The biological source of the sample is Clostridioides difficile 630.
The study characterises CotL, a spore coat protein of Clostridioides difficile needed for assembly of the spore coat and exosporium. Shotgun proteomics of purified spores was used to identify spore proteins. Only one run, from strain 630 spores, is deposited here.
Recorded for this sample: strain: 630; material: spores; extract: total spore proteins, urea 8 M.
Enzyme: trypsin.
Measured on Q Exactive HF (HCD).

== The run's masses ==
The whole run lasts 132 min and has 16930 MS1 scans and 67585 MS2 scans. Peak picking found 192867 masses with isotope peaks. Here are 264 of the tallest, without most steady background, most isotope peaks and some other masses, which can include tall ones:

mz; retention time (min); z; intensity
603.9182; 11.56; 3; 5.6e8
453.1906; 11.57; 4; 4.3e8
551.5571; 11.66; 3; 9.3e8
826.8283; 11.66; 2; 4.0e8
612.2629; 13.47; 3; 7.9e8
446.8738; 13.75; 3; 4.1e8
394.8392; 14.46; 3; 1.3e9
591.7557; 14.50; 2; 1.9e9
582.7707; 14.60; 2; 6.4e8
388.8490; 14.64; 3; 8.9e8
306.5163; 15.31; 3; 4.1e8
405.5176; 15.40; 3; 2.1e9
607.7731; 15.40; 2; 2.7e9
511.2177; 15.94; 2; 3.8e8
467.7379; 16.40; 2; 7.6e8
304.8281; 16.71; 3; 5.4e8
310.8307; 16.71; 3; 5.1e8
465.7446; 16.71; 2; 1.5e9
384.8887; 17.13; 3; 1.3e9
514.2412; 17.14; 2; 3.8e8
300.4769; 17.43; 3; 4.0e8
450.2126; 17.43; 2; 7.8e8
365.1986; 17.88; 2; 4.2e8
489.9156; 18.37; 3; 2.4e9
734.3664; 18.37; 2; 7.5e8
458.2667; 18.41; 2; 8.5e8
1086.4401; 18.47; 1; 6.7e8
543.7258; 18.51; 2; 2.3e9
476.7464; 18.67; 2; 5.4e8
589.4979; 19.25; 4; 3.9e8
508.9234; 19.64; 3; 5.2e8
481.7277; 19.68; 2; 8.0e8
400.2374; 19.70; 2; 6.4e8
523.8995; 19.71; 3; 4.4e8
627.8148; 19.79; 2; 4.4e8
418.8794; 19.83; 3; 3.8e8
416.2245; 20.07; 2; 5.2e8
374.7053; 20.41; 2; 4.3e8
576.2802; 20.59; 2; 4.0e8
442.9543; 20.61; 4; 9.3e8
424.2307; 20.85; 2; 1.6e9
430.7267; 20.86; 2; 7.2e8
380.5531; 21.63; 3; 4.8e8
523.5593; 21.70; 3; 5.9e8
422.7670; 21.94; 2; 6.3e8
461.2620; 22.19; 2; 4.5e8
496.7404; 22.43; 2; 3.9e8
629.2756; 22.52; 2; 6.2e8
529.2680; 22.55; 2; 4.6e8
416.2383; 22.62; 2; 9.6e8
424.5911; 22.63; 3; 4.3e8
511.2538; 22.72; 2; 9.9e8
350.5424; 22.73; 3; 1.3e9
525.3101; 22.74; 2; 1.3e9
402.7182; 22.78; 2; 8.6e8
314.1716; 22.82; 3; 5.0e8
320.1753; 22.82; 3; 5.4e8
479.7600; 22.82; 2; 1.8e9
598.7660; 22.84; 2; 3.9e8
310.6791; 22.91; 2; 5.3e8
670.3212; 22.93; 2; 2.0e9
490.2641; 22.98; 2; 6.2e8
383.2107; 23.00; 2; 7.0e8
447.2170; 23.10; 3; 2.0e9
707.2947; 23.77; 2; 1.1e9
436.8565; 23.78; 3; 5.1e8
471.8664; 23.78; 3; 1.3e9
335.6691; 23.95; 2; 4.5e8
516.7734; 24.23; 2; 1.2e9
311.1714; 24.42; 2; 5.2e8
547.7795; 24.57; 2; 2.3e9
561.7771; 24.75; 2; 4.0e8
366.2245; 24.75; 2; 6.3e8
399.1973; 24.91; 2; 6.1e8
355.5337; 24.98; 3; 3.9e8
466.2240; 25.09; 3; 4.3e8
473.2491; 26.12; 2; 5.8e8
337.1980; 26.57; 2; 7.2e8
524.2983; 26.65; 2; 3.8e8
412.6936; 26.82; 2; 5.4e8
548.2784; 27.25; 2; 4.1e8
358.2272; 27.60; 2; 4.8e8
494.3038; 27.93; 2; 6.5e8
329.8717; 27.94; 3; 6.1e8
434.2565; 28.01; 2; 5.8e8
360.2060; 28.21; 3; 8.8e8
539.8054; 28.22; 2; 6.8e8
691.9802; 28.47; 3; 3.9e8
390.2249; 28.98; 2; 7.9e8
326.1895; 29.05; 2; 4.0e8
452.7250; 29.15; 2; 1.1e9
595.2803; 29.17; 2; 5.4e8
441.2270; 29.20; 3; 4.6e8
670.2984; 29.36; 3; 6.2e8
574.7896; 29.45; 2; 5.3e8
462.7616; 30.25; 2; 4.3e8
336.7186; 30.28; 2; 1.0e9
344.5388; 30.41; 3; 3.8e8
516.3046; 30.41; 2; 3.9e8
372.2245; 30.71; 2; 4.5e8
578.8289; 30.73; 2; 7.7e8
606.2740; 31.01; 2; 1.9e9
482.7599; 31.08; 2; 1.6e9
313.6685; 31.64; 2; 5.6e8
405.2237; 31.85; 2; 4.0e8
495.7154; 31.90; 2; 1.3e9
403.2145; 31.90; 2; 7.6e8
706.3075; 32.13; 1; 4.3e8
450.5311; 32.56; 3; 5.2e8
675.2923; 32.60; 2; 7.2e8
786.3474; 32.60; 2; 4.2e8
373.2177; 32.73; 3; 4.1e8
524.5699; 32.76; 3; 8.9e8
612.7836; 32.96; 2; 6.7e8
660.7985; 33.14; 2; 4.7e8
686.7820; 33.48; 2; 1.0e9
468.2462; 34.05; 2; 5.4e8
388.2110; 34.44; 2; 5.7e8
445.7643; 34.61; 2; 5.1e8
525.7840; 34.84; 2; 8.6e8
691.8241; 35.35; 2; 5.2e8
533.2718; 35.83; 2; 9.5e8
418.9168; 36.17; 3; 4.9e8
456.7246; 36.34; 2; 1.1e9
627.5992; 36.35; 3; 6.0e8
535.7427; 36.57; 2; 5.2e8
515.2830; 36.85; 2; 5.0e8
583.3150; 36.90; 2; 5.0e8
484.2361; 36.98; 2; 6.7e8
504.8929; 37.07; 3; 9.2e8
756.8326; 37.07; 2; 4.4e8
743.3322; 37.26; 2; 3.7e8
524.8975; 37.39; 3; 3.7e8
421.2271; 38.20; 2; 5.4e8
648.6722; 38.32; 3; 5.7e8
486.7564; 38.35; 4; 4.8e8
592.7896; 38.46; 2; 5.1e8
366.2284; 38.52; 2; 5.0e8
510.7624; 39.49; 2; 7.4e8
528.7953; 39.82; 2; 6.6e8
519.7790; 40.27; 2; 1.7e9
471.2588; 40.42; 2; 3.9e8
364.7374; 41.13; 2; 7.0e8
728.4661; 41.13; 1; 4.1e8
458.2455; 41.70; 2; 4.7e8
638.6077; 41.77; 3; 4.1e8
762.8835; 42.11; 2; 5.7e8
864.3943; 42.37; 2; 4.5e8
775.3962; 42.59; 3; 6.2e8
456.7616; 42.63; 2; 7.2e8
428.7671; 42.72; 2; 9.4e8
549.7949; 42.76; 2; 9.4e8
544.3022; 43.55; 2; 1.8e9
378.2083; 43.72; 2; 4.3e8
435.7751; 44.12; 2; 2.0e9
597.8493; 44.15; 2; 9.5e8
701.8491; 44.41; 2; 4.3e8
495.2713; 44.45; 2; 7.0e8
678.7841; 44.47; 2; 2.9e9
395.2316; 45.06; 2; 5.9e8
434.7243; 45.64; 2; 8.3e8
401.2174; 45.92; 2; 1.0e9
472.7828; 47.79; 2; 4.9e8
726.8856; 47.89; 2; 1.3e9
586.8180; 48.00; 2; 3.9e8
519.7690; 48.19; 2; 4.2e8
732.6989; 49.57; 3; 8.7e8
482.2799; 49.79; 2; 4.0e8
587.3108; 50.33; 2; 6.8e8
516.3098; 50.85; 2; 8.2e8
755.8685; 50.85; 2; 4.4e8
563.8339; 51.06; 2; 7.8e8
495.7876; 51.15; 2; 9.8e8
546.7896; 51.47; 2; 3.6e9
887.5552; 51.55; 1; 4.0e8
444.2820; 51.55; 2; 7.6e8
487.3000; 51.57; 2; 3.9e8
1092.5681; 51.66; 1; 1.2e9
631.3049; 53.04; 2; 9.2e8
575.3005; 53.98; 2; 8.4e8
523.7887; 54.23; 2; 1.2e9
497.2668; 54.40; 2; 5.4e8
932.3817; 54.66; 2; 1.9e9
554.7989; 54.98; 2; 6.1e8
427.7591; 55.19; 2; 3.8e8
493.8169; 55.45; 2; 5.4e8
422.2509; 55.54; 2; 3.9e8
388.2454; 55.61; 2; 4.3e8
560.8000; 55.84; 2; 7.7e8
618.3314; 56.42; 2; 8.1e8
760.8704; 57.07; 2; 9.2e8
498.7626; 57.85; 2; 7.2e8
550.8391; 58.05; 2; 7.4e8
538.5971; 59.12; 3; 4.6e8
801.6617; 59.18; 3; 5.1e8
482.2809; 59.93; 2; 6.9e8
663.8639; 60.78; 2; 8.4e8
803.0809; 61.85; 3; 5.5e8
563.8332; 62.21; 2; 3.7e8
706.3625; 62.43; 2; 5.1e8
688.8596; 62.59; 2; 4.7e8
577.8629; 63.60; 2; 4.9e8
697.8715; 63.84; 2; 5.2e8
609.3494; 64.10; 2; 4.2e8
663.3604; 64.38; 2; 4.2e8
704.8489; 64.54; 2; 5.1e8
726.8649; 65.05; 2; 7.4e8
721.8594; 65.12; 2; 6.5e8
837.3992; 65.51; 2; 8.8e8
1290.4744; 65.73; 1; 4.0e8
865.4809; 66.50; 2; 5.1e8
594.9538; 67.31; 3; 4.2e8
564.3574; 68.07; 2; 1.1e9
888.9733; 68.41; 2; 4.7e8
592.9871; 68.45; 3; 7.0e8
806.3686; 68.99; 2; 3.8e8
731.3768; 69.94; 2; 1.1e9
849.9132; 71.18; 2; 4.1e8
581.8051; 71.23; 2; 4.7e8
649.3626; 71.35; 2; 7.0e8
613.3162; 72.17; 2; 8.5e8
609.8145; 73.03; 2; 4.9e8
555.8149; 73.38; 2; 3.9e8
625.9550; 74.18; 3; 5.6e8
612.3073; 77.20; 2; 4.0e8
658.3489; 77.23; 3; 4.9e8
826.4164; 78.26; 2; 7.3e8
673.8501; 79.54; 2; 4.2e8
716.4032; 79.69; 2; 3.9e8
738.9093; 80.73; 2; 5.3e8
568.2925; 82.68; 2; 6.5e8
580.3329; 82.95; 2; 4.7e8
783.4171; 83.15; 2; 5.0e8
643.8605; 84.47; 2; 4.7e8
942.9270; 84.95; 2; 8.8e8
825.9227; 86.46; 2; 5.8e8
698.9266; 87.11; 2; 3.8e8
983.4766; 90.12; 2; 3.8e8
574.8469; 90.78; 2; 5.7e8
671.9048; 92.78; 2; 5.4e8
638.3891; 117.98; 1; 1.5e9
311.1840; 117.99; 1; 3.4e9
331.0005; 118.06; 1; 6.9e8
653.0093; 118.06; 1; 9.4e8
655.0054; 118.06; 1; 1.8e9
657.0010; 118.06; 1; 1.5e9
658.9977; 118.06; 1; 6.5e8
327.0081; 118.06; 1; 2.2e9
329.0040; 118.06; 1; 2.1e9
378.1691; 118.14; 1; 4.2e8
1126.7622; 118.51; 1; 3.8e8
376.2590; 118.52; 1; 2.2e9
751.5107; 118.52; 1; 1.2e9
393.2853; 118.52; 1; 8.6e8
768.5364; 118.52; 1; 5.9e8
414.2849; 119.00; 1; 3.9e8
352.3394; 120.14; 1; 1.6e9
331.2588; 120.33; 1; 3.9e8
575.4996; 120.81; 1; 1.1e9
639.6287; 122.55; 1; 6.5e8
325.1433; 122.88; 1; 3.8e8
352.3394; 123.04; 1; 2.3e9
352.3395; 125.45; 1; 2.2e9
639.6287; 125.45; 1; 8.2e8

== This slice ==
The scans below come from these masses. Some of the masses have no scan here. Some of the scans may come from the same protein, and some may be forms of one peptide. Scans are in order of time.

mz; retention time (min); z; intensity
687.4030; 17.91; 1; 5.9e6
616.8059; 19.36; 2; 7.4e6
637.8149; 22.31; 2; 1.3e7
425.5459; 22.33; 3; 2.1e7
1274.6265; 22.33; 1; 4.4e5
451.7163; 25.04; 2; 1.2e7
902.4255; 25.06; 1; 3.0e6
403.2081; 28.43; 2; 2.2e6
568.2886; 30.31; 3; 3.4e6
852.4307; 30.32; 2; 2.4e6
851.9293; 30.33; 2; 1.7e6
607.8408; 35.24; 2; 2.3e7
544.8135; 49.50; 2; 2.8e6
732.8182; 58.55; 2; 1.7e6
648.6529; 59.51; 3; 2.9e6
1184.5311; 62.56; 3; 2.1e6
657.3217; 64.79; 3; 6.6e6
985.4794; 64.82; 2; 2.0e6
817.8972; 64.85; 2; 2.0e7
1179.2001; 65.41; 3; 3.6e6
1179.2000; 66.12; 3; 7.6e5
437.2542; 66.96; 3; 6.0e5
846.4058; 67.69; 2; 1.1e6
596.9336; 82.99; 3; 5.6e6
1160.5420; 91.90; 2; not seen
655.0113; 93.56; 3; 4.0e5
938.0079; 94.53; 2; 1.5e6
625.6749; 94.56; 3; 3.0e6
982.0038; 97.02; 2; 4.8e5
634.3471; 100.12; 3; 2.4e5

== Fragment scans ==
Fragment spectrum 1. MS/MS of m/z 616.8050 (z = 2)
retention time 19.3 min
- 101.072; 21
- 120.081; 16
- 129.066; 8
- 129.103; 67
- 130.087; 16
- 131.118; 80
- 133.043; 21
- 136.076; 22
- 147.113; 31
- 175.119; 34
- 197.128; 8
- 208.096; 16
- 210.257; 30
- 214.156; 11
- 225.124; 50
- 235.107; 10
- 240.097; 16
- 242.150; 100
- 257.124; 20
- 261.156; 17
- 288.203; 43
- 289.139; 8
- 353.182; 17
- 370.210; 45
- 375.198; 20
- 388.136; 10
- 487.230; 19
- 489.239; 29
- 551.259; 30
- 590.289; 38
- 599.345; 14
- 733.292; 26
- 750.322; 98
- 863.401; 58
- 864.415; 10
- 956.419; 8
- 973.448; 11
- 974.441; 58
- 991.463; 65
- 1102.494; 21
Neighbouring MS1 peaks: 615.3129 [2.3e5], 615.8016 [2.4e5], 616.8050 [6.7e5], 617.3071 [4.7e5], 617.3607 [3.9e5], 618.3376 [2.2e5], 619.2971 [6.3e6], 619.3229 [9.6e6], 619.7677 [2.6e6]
Fragment annotation: 147.113 y1+ | 261.156 y2+ | 375.198 y3+ | 489.239 y4+ | 590.289 y5+ | 750.322 y6+ | 863.401 y7+ | 991.463 y8+ | 242.150 b2+ | 370.210 b3+ | 129.103 y1-H2O+ | 130.087 y1-NH3+ | 733.292 y6-NH3+ | 973.448 y8-H2O+ | 974.441 y8-NH3+ | 487.230 y8-H2O++ | 1102.494 y9-NH3+ | 551.259 y9-H2O++ | 225.124 b2-NH3+ | 353.182 b3-NH3+ | 214.156 a2+ | 257.124 internal-QQ | 101.072 imm(Q) | 133.043 imm(C(cam))
Assignment: IQQIC(+57.02)TNNNK
ID confidence: high
From: Amino acid racemase (CD630_28190, Q183Q8)

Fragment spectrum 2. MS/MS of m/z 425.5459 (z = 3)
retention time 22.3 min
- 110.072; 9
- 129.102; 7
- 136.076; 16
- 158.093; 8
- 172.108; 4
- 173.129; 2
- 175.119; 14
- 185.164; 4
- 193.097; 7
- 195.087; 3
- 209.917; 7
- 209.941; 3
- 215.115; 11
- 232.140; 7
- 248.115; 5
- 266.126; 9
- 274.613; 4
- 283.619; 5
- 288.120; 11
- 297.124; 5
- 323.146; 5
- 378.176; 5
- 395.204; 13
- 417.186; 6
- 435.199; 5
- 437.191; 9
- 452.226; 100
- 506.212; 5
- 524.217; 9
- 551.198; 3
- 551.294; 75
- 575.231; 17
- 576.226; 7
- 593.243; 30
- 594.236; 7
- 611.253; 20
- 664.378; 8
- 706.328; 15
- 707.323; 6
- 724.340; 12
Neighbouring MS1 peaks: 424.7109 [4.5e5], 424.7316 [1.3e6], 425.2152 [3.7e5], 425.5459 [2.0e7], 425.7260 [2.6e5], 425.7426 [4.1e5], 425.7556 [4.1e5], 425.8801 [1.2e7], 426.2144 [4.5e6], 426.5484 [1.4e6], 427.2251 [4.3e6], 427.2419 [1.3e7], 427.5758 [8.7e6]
Fragment annotation: 175.119 y1+ | 232.140 y2+ | 395.204 y3+ | 452.226 y4+ | 551.294 y5+ | 664.378 y6+ | 266.126 b3+ | 323.146 b4+ | 437.191 b5+ | 524.217 b6+ | 611.253 b7+ | 724.340 b8+ | 158.093 y1-NH3+ | 215.115 y2-NH3+ | 378.176 y3-NH3+ | 435.199 y4-NH3+ | 248.115 b3-H2O+ | 506.212 b6-H2O+ | 593.243 b7-H2O+ | 297.124 b7-H2O++ | 706.328 b8-H2O+ | 195.087 internal-HG | 110.072 imm(H) | 136.076 imm(Y)
Assignment: GAHGNSSIVGYGR
ID confidence: high
From: Amino acid racemase (CD630_28190, Q183Q8)

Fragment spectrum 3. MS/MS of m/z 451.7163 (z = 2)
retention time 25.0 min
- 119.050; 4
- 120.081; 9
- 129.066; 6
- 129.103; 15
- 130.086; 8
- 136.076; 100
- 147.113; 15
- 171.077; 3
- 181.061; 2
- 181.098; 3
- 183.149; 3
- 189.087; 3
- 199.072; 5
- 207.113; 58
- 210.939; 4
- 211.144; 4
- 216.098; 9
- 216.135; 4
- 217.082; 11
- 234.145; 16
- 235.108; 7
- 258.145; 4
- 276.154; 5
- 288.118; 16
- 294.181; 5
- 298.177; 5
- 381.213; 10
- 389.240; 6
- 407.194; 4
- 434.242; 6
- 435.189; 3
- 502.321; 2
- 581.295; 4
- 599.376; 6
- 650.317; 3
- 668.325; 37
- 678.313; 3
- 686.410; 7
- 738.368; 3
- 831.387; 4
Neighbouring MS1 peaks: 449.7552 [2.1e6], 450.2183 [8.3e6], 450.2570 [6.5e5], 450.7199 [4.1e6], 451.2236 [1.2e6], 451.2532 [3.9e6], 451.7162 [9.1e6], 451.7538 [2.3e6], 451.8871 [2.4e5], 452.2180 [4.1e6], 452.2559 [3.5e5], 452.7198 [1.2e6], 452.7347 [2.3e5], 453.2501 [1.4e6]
Fragment annotation: 147.113 y1+ | 234.145 y2+ | 381.213 y3+ | 581.295 y5+ | 668.325 y6+ | 831.387 y7+ | 235.108 b2+ | 129.103 y1-H2O+ | 130.086 y1-NH3+ | 216.135 y2-H2O+ | 434.242 y4-H2O+ | 650.317 y6-H2O+ | 407.194 y7-H2O++ | 207.113 a2+ | 189.087 internal-SE-CO | 199.072 internal-SE-H2O | 217.082 internal-SE | 288.118 internal-SEA | 435.189 internal-SEAF | 120.081 imm(F) | 136.076 imm(Y)
Assignment: AYSEAFSK
ID confidence: high
From: Amino acid racemase (CD630_28190, Q183Q8)

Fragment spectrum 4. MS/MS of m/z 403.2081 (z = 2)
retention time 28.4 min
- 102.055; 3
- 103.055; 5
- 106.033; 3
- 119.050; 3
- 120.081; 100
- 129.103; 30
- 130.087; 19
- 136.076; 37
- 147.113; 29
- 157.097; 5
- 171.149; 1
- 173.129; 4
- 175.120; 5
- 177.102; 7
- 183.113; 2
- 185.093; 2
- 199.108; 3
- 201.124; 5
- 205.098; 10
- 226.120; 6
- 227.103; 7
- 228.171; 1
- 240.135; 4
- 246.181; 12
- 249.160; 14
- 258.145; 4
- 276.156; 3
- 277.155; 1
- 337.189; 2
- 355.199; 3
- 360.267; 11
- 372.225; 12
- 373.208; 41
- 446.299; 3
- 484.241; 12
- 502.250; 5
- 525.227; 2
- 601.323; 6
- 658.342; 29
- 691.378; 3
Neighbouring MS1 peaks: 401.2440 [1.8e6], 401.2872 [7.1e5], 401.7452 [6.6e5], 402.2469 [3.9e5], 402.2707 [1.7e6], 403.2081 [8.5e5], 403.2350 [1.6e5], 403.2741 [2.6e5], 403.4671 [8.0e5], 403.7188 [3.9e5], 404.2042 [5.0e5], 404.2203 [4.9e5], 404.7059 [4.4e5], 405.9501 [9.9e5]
Fragment annotation: 147.113 y1+ | 276.156 y2+ | 373.208 y3+ | 502.250 y4+ | 601.323 y5+ | 658.342 y6+ | 205.098 b2+ | 129.103 y1-H2O+ | 130.087 y1-NH3+ | 258.145 y2-H2O+ | 355.199 y3-H2O+ | 484.241 y4-H2O+ | 177.102 a2+ | 157.097 internal-GV | 199.108 internal-EP-CO | 227.103 internal-EP | 102.055 imm(E) | 120.081 imm(F)
Assignment: FGVEPEK
ID confidence: high
From: Amino acid racemase (CD630_28190, Q183Q8)

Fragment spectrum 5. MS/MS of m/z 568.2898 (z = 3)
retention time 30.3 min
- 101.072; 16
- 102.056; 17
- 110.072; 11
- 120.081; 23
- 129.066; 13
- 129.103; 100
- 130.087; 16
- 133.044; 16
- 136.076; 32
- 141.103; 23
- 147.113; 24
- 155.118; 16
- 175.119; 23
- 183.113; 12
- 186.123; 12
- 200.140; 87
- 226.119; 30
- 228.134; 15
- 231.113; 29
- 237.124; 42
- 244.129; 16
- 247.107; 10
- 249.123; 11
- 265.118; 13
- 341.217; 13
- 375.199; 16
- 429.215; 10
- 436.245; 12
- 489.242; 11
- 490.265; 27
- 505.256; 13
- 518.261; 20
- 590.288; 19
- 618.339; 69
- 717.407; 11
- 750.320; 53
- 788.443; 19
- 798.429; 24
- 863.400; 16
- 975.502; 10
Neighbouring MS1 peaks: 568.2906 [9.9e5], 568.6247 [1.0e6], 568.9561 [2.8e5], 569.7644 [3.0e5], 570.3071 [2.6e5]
Compared with scan 1, this peptide measures about 470.25 Da heavier. Shared peaks include scan 1's y1+, y3+, y4+, y5+, y6+ and y7+.
Fragment annotation: 147.113 y1+ | 375.199 y3+ | 489.242 y4+ | 590.288 y5+ | 750.320 y6+ | 863.400 y7+ | 228.134 b2+ | 129.103 y1-H2O+ | 130.087 y1-NH3+ | 244.129 y2-NH3+ | 200.140 a2+ | 101.072 imm(Q) | 133.044 imm(C(cam))
Assignment: NIDKIQQIC(+57.02)TNNNK
ID confidence: high
From: Amino acid racemase (CD630_28190, Q183Q8)

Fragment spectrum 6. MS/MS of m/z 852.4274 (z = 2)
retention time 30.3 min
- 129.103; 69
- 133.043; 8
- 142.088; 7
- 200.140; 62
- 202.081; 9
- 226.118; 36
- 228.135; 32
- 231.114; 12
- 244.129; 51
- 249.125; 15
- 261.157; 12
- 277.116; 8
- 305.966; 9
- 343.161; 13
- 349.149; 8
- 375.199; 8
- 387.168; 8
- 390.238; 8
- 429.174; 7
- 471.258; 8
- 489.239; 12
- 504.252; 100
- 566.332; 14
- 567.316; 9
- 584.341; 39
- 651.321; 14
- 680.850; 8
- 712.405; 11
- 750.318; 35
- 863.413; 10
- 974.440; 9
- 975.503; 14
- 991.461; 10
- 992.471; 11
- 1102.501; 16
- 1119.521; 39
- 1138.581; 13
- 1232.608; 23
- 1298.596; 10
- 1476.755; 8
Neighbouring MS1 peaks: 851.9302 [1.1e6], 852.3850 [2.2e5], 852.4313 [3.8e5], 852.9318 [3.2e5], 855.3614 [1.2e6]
Fragment annotation: 261.157 y2+ | 375.199 y3+ | 489.239 y4+ | 750.318 y6+ | 863.413 y7+ | 991.461 y8+ | 1119.521 y9+ | 1232.608 y10+ | 680.850 y11++ | 228.135 b2+ | 343.161 b3+ | 471.258 b4+ | 584.341 b5+ | 712.405 b6+ | 129.103 y1-H2O+ | 244.129 y2-NH3+ | 974.440 y8-NH3+ | 1102.501 y9-NH3+ | 566.332 b5-H2O+ | 567.316 b5-NH3+ | 200.140 a2+ | 133.043 imm(C(cam)) | 992.471 y8+ iso1
Assignment: NIDKIQQIC(+57.02)TNNNK as its M+1 isotope
ID confidence: high
From: Amino acid racemase (CD630_28190, Q183Q8)

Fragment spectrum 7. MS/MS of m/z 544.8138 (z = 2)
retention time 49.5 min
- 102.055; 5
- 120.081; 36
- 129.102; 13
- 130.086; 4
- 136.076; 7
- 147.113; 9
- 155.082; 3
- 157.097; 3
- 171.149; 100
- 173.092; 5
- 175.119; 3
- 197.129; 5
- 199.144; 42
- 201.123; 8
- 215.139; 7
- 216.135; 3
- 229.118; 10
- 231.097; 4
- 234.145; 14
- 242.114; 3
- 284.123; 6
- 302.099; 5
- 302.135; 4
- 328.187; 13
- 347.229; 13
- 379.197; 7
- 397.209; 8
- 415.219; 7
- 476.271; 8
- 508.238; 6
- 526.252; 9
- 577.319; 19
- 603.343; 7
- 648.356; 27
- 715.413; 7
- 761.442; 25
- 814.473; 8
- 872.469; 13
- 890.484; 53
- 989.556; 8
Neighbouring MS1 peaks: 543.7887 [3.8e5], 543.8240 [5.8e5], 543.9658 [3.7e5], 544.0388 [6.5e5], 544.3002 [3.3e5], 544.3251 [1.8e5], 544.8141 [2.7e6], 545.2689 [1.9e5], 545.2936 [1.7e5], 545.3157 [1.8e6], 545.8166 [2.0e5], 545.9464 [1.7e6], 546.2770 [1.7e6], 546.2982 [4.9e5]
Fragment annotation: 147.113 y1+ | 234.145 y2+ | 347.229 y3+ | 476.271 y4+ | 577.319 y5+ | 648.356 y6+ | 761.442 y7+ | 890.484 y8+ | 989.556 y9+ | 199.144 b2+ | 328.187 b3+ | 129.102 y1-H2O+ | 130.086 y1-NH3+ | 216.135 y2-H2O+ | 872.469 y8-H2O+ | 171.149 a2+ | 155.082 internal-AT-H2O | 173.092 internal-AT | 201.123 internal-IS | 229.118 internal-VE | 231.097 internal-TE | 284.123 internal-ATE-H2O | 302.135 internal-ATE | 415.219 internal-ELAT | 102.055 imm(E)
Assignment: VVELATEISK
ID confidence: high
From: Amino acid racemase (CD630_28190, Q183Q8)

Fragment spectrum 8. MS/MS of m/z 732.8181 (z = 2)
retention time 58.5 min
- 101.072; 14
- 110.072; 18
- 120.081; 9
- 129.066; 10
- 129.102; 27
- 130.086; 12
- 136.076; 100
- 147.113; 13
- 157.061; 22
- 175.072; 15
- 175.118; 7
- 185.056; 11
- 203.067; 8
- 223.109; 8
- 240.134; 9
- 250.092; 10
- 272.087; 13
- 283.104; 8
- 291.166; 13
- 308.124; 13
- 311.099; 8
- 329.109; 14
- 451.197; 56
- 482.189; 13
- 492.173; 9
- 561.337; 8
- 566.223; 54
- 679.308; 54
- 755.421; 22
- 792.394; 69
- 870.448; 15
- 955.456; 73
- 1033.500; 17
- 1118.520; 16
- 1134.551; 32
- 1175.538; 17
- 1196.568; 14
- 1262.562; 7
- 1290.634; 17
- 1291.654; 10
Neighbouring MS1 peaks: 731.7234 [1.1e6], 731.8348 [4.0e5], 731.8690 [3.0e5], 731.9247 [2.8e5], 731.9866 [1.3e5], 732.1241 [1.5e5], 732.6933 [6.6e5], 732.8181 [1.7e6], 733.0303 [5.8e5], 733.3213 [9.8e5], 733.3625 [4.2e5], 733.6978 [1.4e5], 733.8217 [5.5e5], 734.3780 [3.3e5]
Fragment annotation: 147.113 y1+ | 291.166 y3+ | 451.197 y4+ | 566.223 y5+ | 679.308 y6+ | 792.394 y7+ | 955.456 y8+ | 1118.520 y9+ | 1175.538 y10+ | 1262.562 y11+ | 203.067 b2+ | 129.102 y1-H2O+ | 130.086 y1-NH3+ | 185.056 b2-H2O+ | 272.087 b3-H2O+ | 329.109 b4-H2O+ | 492.173 b5-H2O+ | 175.072 a2+ | 308.124 internal-SGY | 136.076 imm(Y)
Assignment: N(+0.98)SSGYYLIDC(+57.02)GSK
ID confidence: high
From: Amino acid racemase (CD630_28190, Q183Q8)

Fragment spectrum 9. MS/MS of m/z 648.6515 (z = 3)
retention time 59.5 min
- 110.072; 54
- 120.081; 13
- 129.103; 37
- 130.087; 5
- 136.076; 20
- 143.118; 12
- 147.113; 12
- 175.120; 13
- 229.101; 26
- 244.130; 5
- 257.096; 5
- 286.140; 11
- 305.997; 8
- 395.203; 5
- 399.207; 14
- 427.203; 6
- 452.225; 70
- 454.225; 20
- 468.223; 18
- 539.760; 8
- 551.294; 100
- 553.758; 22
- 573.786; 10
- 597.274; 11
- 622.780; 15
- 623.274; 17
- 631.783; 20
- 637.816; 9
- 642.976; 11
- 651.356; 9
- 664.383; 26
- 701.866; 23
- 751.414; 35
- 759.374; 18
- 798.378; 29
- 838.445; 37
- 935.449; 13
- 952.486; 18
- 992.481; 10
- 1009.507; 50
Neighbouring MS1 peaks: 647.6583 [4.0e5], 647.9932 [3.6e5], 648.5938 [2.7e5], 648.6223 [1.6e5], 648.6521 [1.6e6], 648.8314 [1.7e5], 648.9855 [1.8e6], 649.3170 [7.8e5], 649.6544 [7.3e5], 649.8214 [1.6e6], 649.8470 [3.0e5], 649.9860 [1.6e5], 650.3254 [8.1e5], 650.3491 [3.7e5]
Relative to scan 2, the neutral mass is about 669.32 Da heavier. The peaks in common include scan 2's y1+, y3+, y4+, y5+ and y6+. Shifted by that mass: that scan's b3+ to 935.449 (b9+ here), b4+ to 992.481 (b10+ here).
Fragment annotation: 175.120 y1+ | 395.203 y3+ | 452.225 y4+ | 551.294 y5+ | 664.383 y6+ | 751.414 y7+ | 838.445 y8+ | 952.486 y9+ | 1009.507 y10+ | 573.786 y11++ | 637.816 y13++ | 701.866 y14++ | 759.374 y15++ | 257.096 b2+ | 427.203 b4+ | 798.378 b8+ | 935.449 b9+ | 468.223 b9++ | 992.481 b10+ | 553.758 b11++ | 597.274 b12++ | 631.783 b13-H2O++ | 229.101 a2+ | 399.207 a4+ | 642.976 precursor-NH3+++ | 244.130 internal-DK | 286.140 internal-GLD | 110.072 imm(H) | 136.076 imm(Y)
Assignment: C(+39.99)LGLDKGAHGNSSIVGYGR
ID confidence: medium
From: Amino acid racemase (CD630_28190, Q183Q8), if the peptide is right

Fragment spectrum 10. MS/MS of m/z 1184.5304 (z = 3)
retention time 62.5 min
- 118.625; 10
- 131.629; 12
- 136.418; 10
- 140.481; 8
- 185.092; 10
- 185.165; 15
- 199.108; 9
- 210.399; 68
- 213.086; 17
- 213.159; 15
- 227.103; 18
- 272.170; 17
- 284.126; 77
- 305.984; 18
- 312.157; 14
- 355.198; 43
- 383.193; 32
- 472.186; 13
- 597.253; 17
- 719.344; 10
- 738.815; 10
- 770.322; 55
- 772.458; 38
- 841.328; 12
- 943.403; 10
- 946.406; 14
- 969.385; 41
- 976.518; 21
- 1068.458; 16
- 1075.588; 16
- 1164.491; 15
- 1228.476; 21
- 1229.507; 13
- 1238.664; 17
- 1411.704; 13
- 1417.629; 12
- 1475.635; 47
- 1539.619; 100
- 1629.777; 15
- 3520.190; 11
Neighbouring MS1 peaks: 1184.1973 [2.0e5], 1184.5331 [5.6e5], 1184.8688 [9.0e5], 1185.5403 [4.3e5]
Fragment annotation: 597.253 y5+ | 841.328 y7+ | 969.385 y8+ | 1068.458 y9+ | 1228.476 y10+ | 1539.619 y13+ | 770.322 y13++ | 213.159 b2+ | 976.518 b10+ | 1075.588 b11+ | 1238.664 b12+ | 1629.777 b16+ | 1164.491 y10-CH4SO+ | 1475.635 y13-CH4SO+ | 1229.507 y22-H2O++ | 719.344 b14-H2O++ | 185.165 a2+ | 185.092 internal-SP | 199.108 internal-PE-CO | 213.086 internal-PD | 227.103 internal-PE | 284.126 internal-PEG | 312.157 internal-VPD | 383.193 internal-PEGV | 472.186 internal-PDVC(+57.02)
Assignment: IVGISSHPGQVYGC(+57.02)SSPEGVPDVC(+57.02)VQEDSSM(+15.99)EK as its M+1 isotope
ID confidence: fairly high
From: Amino acid racemase (CD630_28190, Q183Q8)

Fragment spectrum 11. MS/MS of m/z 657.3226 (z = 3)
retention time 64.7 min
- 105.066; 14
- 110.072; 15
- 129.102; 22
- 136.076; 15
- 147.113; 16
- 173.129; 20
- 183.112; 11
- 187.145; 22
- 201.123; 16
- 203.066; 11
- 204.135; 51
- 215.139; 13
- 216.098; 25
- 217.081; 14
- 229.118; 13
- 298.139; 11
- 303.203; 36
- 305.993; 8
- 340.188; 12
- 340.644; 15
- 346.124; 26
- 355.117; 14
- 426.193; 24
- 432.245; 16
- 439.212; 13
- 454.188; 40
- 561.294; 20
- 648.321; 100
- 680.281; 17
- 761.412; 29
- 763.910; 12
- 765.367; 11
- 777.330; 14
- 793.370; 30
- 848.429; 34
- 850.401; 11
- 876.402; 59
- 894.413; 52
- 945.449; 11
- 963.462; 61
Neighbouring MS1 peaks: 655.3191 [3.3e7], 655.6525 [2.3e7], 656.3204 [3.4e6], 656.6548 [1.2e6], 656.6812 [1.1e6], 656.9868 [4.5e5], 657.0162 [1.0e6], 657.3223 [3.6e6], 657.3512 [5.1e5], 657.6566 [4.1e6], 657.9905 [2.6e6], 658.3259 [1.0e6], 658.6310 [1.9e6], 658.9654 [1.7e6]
Fragment annotation: 147.113 y1+ | 204.135 y2+ | 303.203 y3+ | 432.245 y4+ | 561.294 y5+ | 648.321 y6+ | 761.412 y7+ | 848.429 y8+ | 963.462 y9+ | 454.188 b4+ | 680.281 b6+ | 340.644 b6++ | 793.370 b7+ | 894.413 b8+ | 129.102 y1-H2O+ | 945.449 y9-H2O+ | 876.402 b8-H2O+ | 426.193 a4+ | 765.367 a7+ | 173.129 internal-SL-CO | 183.112 internal-SL-H2O | 187.145 internal-LT-CO | 201.123 internal-SL | 203.066 internal-DS | 215.139 internal-LT | 217.081 internal-SE | 229.118 internal-ID | 340.188 internal-PEL | 346.124 internal-SEE | 355.117 internal-C(+57.02)GH | 110.072 imm(H)
Assignment: VC(+57.02)GHPELTIDSLSEEVGK
ID confidence: high
From: Amino acid racemase (CD630_28190, Q183Q8)

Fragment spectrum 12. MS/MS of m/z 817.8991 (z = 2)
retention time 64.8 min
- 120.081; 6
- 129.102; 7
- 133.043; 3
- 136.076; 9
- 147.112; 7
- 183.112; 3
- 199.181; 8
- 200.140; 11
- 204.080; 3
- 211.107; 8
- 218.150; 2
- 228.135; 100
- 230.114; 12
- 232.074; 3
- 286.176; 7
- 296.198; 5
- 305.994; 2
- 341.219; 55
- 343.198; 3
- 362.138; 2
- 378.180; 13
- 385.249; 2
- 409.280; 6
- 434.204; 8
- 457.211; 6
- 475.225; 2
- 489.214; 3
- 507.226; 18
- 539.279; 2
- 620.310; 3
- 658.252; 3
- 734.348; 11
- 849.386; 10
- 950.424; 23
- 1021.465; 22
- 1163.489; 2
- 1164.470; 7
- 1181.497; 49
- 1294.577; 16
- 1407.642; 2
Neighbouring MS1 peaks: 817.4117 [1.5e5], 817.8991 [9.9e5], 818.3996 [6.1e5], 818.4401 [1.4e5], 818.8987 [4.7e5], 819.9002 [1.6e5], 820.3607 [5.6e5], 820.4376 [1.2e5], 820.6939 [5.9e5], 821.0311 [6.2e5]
Fragment annotation: 147.112 y1+ | 218.150 y2+ | 378.180 y3+ | 507.226 y4+ | 620.310 y5+ | 734.348 y6+ | 849.386 y7+ | 950.424 y8+ | 1021.465 y9+ | 1181.497 y10+ | 1294.577 y11+ | 1407.642 y12+ | 228.135 b2+ | 341.219 b3+ | 129.102 y1-H2O+ | 489.214 y4-H2O+ | 1163.489 y10-H2O+ | 1164.470 y10-NH3+ | 211.107 b2-NH3+ | 200.140 a2+ | 204.080 internal-C(+57.02)A-CO | 232.074 internal-C(+57.02)A | 133.043 imm(C(cam))
Assignment: INLIC(+57.02)ATDNIEC(+57.02)AK
ID confidence: high
From: Amino acid racemase (CD630_28190, Q183Q8)

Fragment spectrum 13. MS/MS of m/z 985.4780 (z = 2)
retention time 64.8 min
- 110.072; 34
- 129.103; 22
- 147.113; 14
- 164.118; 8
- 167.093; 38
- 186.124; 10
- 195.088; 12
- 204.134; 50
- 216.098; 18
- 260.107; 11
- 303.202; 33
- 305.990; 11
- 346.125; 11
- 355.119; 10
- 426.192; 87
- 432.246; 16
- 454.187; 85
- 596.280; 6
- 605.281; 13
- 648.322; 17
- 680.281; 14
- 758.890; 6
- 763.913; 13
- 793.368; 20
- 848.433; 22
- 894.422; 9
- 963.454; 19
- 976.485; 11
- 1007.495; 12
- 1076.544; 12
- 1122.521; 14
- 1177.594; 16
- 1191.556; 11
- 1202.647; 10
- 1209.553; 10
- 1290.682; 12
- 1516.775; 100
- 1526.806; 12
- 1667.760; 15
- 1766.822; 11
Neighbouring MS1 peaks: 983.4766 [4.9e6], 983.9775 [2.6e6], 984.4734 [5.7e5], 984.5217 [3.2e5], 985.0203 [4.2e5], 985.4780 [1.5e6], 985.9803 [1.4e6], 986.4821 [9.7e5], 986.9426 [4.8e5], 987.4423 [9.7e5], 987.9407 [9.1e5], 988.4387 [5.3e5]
The same neutral mass as scan 11, in a different charge state and at about the same time. Shared peaks include scan 11's b8+, y1+, y2+, y3+, y4+, y6+, y8+ and y9+.
Fragment annotation: 147.113 y1+ | 204.134 y2+ | 303.202 y3+ | 432.246 y4+ | 648.322 y6+ | 848.433 y8+ | 963.454 y9+ | 1076.544 y10+ | 1177.594 y11+ | 1290.682 y12+ | 1516.775 y14+ | 758.890 y14++ | 260.107 b2+ | 454.187 b4+ | 680.281 b6+ | 793.368 b7+ | 894.422 b8+ | 1007.495 b9+ | 1122.521 b10+ | 1209.553 b11+ | 605.281 b11++ | 1667.760 b15+ | 1766.822 b16+ | 129.103 y1-H2O+ | 186.124 y2-H2O+ | 1191.556 b11-H2O+ | 596.280 b11-H2O++ | 426.192 a4+ | 976.485 precursor-H2O++ | 167.093 internal-GH-CO | 195.088 internal-GH | 346.125 internal-SEE | 355.119 internal-C(+57.02)GH | 110.072 imm(H)
Assignment: VC(+57.02)GHPELTIDSLSEEVGK
ID confidence: high
From: Amino acid racemase (CD630_28190, Q183Q8)

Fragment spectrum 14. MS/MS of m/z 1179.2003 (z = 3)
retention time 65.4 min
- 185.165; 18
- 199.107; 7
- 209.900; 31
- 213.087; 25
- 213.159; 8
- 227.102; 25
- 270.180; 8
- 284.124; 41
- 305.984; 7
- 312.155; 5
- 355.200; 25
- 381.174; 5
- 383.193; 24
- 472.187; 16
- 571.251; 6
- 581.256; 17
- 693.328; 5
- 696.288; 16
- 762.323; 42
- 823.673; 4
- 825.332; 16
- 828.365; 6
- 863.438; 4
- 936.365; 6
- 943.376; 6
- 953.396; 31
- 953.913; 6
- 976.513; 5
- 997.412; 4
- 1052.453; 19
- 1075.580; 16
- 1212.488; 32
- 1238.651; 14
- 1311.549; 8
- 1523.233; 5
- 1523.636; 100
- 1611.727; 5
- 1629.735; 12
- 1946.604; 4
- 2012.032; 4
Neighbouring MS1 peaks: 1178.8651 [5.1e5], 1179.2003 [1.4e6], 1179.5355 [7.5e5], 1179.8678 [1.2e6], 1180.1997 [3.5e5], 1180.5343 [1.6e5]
Fragment annotation: 581.256 y5+ | 696.288 y6+ | 825.332 y7+ | 953.396 y8+ | 1052.453 y9+ | 1212.488 y10+ | 1311.549 y11+ | 1523.636 y13+ | 762.323 y13++ | 213.159 b2+ | 270.180 b3+ | 976.513 b10+ | 1075.580 b11+ | 1238.651 b12+ | 936.365 y8-NH3+ | 1611.727 b16-H2O+ | 185.165 a2+ | 199.107 internal-PE-CO | 213.087 internal-PD | 227.102 internal-PE | 284.124 internal-PEG | 312.155 internal-VPD | 383.193 internal-PEGV | 472.187 internal-PDVC(+57.02) | 571.251 internal-PDVC(+57.02)V
Assignment: IVGISSHPGQVYGC(+57.02)SSPEGVPDVC(+57.02)VQEDSSMEK as its M+1 isotope
ID confidence: fairly high
From: Amino acid racemase (CD630_28190, Q183Q8)

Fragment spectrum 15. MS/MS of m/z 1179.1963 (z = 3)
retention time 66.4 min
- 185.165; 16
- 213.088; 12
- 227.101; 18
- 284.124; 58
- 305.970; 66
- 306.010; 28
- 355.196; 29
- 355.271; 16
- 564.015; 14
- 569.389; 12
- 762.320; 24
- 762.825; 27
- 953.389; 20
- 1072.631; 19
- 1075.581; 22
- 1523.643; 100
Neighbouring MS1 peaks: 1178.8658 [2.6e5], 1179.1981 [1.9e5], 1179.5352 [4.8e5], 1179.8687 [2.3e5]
Fragment annotation: 953.389 y8+ | 1523.643 y13+ | 762.320 y13++ | 1075.581 b11+ | 185.165 a2+ | 284.124 internal-PEG | 762.825 y13++ iso1
Assignment: IVGISSHPGQVYGC(+57.02)SSPEGVPDVC(+57.02)VQEDSSMEK as its M+1 isotope
ID confidence: low
From: Amino acid racemase (CD630_28190, Q183Q8), if the peptide is right

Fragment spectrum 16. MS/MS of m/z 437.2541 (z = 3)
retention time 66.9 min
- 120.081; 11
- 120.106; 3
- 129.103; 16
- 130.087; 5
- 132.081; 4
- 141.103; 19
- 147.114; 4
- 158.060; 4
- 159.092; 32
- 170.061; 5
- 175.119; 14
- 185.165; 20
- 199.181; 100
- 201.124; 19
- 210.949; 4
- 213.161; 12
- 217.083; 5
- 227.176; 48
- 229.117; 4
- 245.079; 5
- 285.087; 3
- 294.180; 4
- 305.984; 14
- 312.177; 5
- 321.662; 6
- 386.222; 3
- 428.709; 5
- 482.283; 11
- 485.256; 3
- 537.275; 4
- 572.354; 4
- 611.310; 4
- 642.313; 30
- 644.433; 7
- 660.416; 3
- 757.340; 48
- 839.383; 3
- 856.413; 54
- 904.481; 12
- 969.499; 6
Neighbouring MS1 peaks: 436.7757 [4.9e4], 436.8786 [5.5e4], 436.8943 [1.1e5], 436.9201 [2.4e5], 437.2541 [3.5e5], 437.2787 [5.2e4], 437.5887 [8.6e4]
Fragment annotation: 175.119 y1+ | 312.177 y2+ | 482.283 y4+ | 642.313 y5+ | 321.662 y5++ | 757.340 y6+ | 856.413 y7+ | 428.709 y7++ | 969.499 y8+ | 485.256 y8++ | 227.176 b2+ | 839.383 y7-NH3+ | 199.181 a2+ | 185.165 internal-IV-CO | 213.161 internal-IV
Assignment: LLIIVDC(+57.02)GLHR as its M+1 isotope
ID confidence: high
From: Amino acid racemase (CD630_28190, Q183Q8)

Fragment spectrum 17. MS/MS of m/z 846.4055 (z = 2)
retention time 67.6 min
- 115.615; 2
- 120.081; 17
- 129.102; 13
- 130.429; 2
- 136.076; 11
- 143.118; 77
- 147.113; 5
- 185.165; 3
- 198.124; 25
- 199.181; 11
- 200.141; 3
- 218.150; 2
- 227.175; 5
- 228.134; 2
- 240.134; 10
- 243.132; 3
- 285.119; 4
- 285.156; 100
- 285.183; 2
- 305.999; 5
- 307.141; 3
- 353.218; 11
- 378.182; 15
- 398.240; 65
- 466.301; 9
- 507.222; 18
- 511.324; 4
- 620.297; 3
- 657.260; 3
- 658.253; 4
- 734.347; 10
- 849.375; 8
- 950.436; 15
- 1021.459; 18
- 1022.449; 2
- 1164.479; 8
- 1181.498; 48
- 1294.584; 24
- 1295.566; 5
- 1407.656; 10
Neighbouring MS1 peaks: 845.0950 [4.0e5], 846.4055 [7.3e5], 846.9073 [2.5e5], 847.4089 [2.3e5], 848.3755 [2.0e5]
Relative to scan 12, the neutral mass is about 57.01 Da heavier. The peaks in common include scan 12's y5+, y6+, y7+, y8+, y9+, y10+, y11+ and y12+. Moved by the same mass: scan 12's b2+ to 285.156, b3+ to 398.240.
Fragment annotation: 147.113 y1+ | 218.150 y2+ | 378.182 y3+ | 507.222 y4+ | 620.297 y5+ | 734.347 y6+ | 849.375 y7+ | 950.436 y8+ | 1021.459 y9+ | 1181.498 y10+ | 1294.584 y11+ | 1407.656 y12+ | 285.156 b2+ | 398.240 b3+ | 511.324 b4+ | 129.102 y1-H2O+ | 200.141 y2-H2O+ | 1164.479 y10-NH3+ | 143.118 a1+ | 199.181 internal-LI-CO | 227.175 internal-LI | 228.134 internal-NL | 243.132 internal-IE
Assignment: (+57.02)-INLIC(+57.02)ATDNIEC(+57.02)AK
ID confidence: medium
From: Amino acid racemase (CD630_28190, Q183Q8), if the peptide is right

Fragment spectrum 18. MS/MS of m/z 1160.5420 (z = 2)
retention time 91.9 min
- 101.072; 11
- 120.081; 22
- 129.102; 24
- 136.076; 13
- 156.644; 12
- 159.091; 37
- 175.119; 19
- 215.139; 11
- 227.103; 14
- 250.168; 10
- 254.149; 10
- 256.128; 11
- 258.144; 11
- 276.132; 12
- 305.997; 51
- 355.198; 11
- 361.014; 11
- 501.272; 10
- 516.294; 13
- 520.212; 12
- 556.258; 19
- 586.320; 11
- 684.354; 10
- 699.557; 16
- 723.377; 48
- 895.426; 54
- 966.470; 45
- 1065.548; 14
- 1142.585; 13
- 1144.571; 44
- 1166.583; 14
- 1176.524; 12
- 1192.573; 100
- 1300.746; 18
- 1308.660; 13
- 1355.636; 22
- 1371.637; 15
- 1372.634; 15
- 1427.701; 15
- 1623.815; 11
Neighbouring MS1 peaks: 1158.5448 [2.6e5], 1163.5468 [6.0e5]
Fragment annotation: 175.119 y1+ | 516.294 y4+ | 1192.573 y10+ | 1355.636 y11+ | 276.132 b3+ | 520.212 b5+ | 101.072 a2+ | 120.081 imm(F) | 136.076 imm(Y)
Assignment: AGFEDIM(+15.99)LAYPYMGEVNINR as its M+1 isotope
ID confidence: medium
From: Amino acid racemase (CD630_28190, Q183Q8), if the peptide is right

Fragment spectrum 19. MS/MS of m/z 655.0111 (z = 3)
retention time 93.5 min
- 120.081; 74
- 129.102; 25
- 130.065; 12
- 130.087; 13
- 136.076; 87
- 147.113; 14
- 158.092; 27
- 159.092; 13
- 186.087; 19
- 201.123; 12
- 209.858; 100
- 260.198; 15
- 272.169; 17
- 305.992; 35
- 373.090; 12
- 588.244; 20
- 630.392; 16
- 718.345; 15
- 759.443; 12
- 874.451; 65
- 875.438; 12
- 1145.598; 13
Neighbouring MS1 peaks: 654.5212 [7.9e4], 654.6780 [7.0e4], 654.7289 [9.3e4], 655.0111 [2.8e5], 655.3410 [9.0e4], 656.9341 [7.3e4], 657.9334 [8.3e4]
Fragment annotation: 147.113 y1+ | 260.198 y2+ | 630.392 y6+ | 1145.598 y11+ | 186.087 b2+ | 718.345 b8+ | 874.451 b10+ | 129.102 y1-H2O+ | 130.087 y1-NH3+ | 588.244 b7-NH3+ | 158.092 a2+ | 120.081 imm(F)
Assignment: NAGASGFLVGTLDEGEALIK as its M+1 isotope
ID confidence: fairly high
From: Amino acid racemase (CD630_28190, Q183Q8)

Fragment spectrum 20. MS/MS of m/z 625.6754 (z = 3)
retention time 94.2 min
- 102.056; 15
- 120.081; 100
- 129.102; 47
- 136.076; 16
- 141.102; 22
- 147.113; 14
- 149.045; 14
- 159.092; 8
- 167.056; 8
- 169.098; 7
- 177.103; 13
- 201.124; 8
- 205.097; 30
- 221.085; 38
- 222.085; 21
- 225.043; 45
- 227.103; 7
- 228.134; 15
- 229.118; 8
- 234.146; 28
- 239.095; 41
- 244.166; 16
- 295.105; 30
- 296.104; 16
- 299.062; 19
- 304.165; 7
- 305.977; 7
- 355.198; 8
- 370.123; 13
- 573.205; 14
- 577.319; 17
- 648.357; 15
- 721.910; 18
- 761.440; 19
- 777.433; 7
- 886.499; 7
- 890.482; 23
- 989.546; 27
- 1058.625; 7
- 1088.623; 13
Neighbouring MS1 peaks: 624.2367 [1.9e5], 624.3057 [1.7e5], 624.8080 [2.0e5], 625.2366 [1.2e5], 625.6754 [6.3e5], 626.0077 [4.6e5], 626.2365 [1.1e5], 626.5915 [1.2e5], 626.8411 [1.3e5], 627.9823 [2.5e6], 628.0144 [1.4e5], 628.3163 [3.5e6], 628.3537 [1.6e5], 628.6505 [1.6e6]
Against scan 7, this peptide measures about 786.39 Da heavier. Shared peaks include scan 7's y1+, y2+, y5+, y6+, y7+, y8+ and y9+.
Fragment annotation: 147.113 y1+ | 234.146 y2+ | 577.319 y5+ | 648.357 y6+ | 761.440 y7+ | 890.482 y8+ | 989.546 y9+ | 1088.623 y10+ | 721.910 y13++ | 205.097 b2+ | 304.165 b3+ | 129.102 y1-H2O+ | 177.103 a2+ | 201.124 internal-IS | 227.103 internal-EP | 229.118 internal-VE | 355.198 internal-PEK | 102.056 imm(E) | 120.081 imm(F)
Assignment: FGVEPEKVVELATEISK
ID confidence: high
From: Amino acid racemase (CD630_28190, Q183Q8)

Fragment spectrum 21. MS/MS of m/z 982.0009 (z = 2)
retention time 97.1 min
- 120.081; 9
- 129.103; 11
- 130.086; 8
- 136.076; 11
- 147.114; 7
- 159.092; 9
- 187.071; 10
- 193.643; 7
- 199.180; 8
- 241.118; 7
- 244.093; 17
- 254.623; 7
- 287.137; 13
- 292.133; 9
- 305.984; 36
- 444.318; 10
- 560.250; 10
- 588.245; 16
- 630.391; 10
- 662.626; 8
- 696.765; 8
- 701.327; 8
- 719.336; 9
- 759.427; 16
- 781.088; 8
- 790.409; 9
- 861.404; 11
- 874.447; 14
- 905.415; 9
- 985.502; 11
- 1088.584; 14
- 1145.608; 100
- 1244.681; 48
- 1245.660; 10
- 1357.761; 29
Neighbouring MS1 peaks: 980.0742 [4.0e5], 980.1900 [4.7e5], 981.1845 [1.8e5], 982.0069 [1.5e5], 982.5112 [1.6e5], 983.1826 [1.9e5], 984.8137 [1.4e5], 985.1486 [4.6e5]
Fragment annotation: 147.114 y1+ | 444.318 y4+ | 630.391 y6+ | 759.427 y7+ | 874.447 y8+ | 1088.584 y10+ | 1145.608 y11+ | 1244.681 y12+ | 1357.761 y13+ | 187.071 b2+ | 244.093 b3+ | 719.336 b8+ | 129.103 y1-H2O+ | 130.086 y1-NH3+ | 588.245 b7-H2O+ | 701.327 b8-H2O+ | 287.137 internal-AGAS | 120.081 imm(F)
Assignment: N(+0.98)AGASGFLVGTLDEGEALIK
ID confidence: high
From: Amino acid racemase (CD630_28190, Q183Q8)

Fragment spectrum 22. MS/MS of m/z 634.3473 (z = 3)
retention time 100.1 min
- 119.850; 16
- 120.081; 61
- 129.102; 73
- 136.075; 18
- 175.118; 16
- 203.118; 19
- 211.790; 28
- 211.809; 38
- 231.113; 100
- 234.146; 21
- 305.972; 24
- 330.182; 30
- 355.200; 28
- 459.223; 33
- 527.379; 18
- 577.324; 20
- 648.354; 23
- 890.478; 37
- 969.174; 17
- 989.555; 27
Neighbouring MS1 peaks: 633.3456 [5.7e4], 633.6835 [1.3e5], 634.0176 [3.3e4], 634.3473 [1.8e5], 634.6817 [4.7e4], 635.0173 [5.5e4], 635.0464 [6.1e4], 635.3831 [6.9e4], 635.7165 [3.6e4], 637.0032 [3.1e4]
Compared with scan 20, the neutral mass is about 26.02 Da heavier. The peaks in common include scan 20's y2+, y5+, y6+, y8+ and y9+. Moved by the same mass: that scan's b2+ to 231.113, b3+ to 330.182.
Fragment annotation: 234.146 y2+ | 577.324 y5+ | 648.354 y6+ | 890.478 y8+ | 989.555 y9+ | 231.113 b2+ | 330.182 b3+ | 459.223 b4+ | 129.102 y1-H2O+ | 203.118 a2+ | 355.200 internal-PEK | 120.081 imm(F)
Assignment: (+26.02)-FGVEPEKVVELATEISK
ID confidence: fairly high
From: Amino acid racemase (CD630_28190, Q183Q8)

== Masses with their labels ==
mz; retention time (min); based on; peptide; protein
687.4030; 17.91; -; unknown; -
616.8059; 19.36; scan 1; IQQIC(+57.02)TNNNK; Amino acid racemase (Q183Q8)
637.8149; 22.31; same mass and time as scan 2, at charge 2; GAHGNSSIVGYGR; Amino acid racemase (Q183Q8)
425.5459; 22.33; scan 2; GAHGNSSIVGYGR; Amino acid racemase (Q183Q8)
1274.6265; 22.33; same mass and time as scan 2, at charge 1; GAHGNSSIVGYGR; Amino acid racemase (Q183Q8)
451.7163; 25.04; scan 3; AYSEAFSK; Amino acid racemase (Q183Q8)
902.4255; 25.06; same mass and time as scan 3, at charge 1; AYSEAFSK; Amino acid racemase (Q183Q8)
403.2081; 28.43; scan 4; FGVEPEK; Amino acid racemase (Q183Q8)
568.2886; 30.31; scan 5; NIDKIQQIC(+57.02)TNNNK; Amino acid racemase (Q183Q8)
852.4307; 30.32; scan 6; NIDKIQQIC(+57.02)TNNNK as its M+1 isotope; Amino acid racemase (Q183Q8)
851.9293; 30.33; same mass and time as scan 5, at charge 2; NIDKIQQIC(+57.02)TNNNK; Amino acid racemase (Q183Q8)
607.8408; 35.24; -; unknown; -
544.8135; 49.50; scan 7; VVELATEISK; Amino acid racemase (Q183Q8)
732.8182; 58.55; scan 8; N(+0.98)SSGYYLIDC(+57.02)GSK; Amino acid racemase (Q183Q8)
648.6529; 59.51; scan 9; C(+39.99)LGLDKGAHGNSSIVGYGR (uncertain); Amino acid racemase (Q183Q8), if the peptide is right
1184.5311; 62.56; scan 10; IVGISSHPGQVYGC(+57.02)SSPEGVPDVC(+57.02)VQEDSSM(+15.99)EK as its M+1 isotope; Amino acid racemase (Q183Q8)
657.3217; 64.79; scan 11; VC(+57.02)GHPELTIDSLSEEVGK; Amino acid racemase (Q183Q8)
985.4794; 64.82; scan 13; VC(+57.02)GHPELTIDSLSEEVGK; Amino acid racemase (Q183Q8)
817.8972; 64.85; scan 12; INLIC(+57.02)ATDNIEC(+57.02)AK; Amino acid racemase (Q183Q8)
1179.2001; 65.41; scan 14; IVGISSHPGQVYGC(+57.02)SSPEGVPDVC(+57.02)VQEDSSMEK as its M+1 isotope; Amino acid racemase (Q183Q8)
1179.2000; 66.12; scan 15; IVGISSHPGQVYGC(+57.02)SSPEGVPDVC(+57.02)VQEDSSMEK as its M+1 isotope (uncertain); Amino acid racemase (Q183Q8), if the peptide is right
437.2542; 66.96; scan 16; LLIIVDC(+57.02)GLHR as its M+1 isotope; Amino acid racemase (Q183Q8)
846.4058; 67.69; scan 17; (+57.02)-INLIC(+57.02)ATDNIEC(+57.02)AK (uncertain); Amino acid racemase (Q183Q8), if the peptide is right
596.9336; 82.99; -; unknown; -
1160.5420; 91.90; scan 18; AGFEDIM(+15.99)LAYPYMGEVNINR as its M+1 isotope (uncertain); Amino acid racemase (Q183Q8), if the peptide is right
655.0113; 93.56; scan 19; NAGASGFLVGTLDEGEALIK as its M+1 isotope; Amino acid racemase (Q183Q8)
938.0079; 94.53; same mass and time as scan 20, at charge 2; FGVEPEKVVELATEISK; Amino acid racemase (Q183Q8)
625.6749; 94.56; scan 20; FGVEPEKVVELATEISK; Amino acid racemase (Q183Q8)
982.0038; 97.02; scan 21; N(+0.98)AGASGFLVGTLDEGEALIK; Amino acid racemase (Q183Q8)
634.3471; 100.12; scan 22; (+26.02)-FGVEPEKVVELATEISK; Amino acid racemase (Q183Q8)

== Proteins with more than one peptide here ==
- Scans 1, 2, 3, 4, 5, 6, 7, 8, 10, 11, 12, 13, 14, 16, 19, 20, 21 and 22: 13 peptides of Amino acid racemase (CD630_28190, Q183Q8). These scans cover residues 21-34, 54-73, 101-122, 129-156, 162-194, 264-276 and 283-313 of its 370 residues. Scans 9, 15, 17 and 18 may belong here too.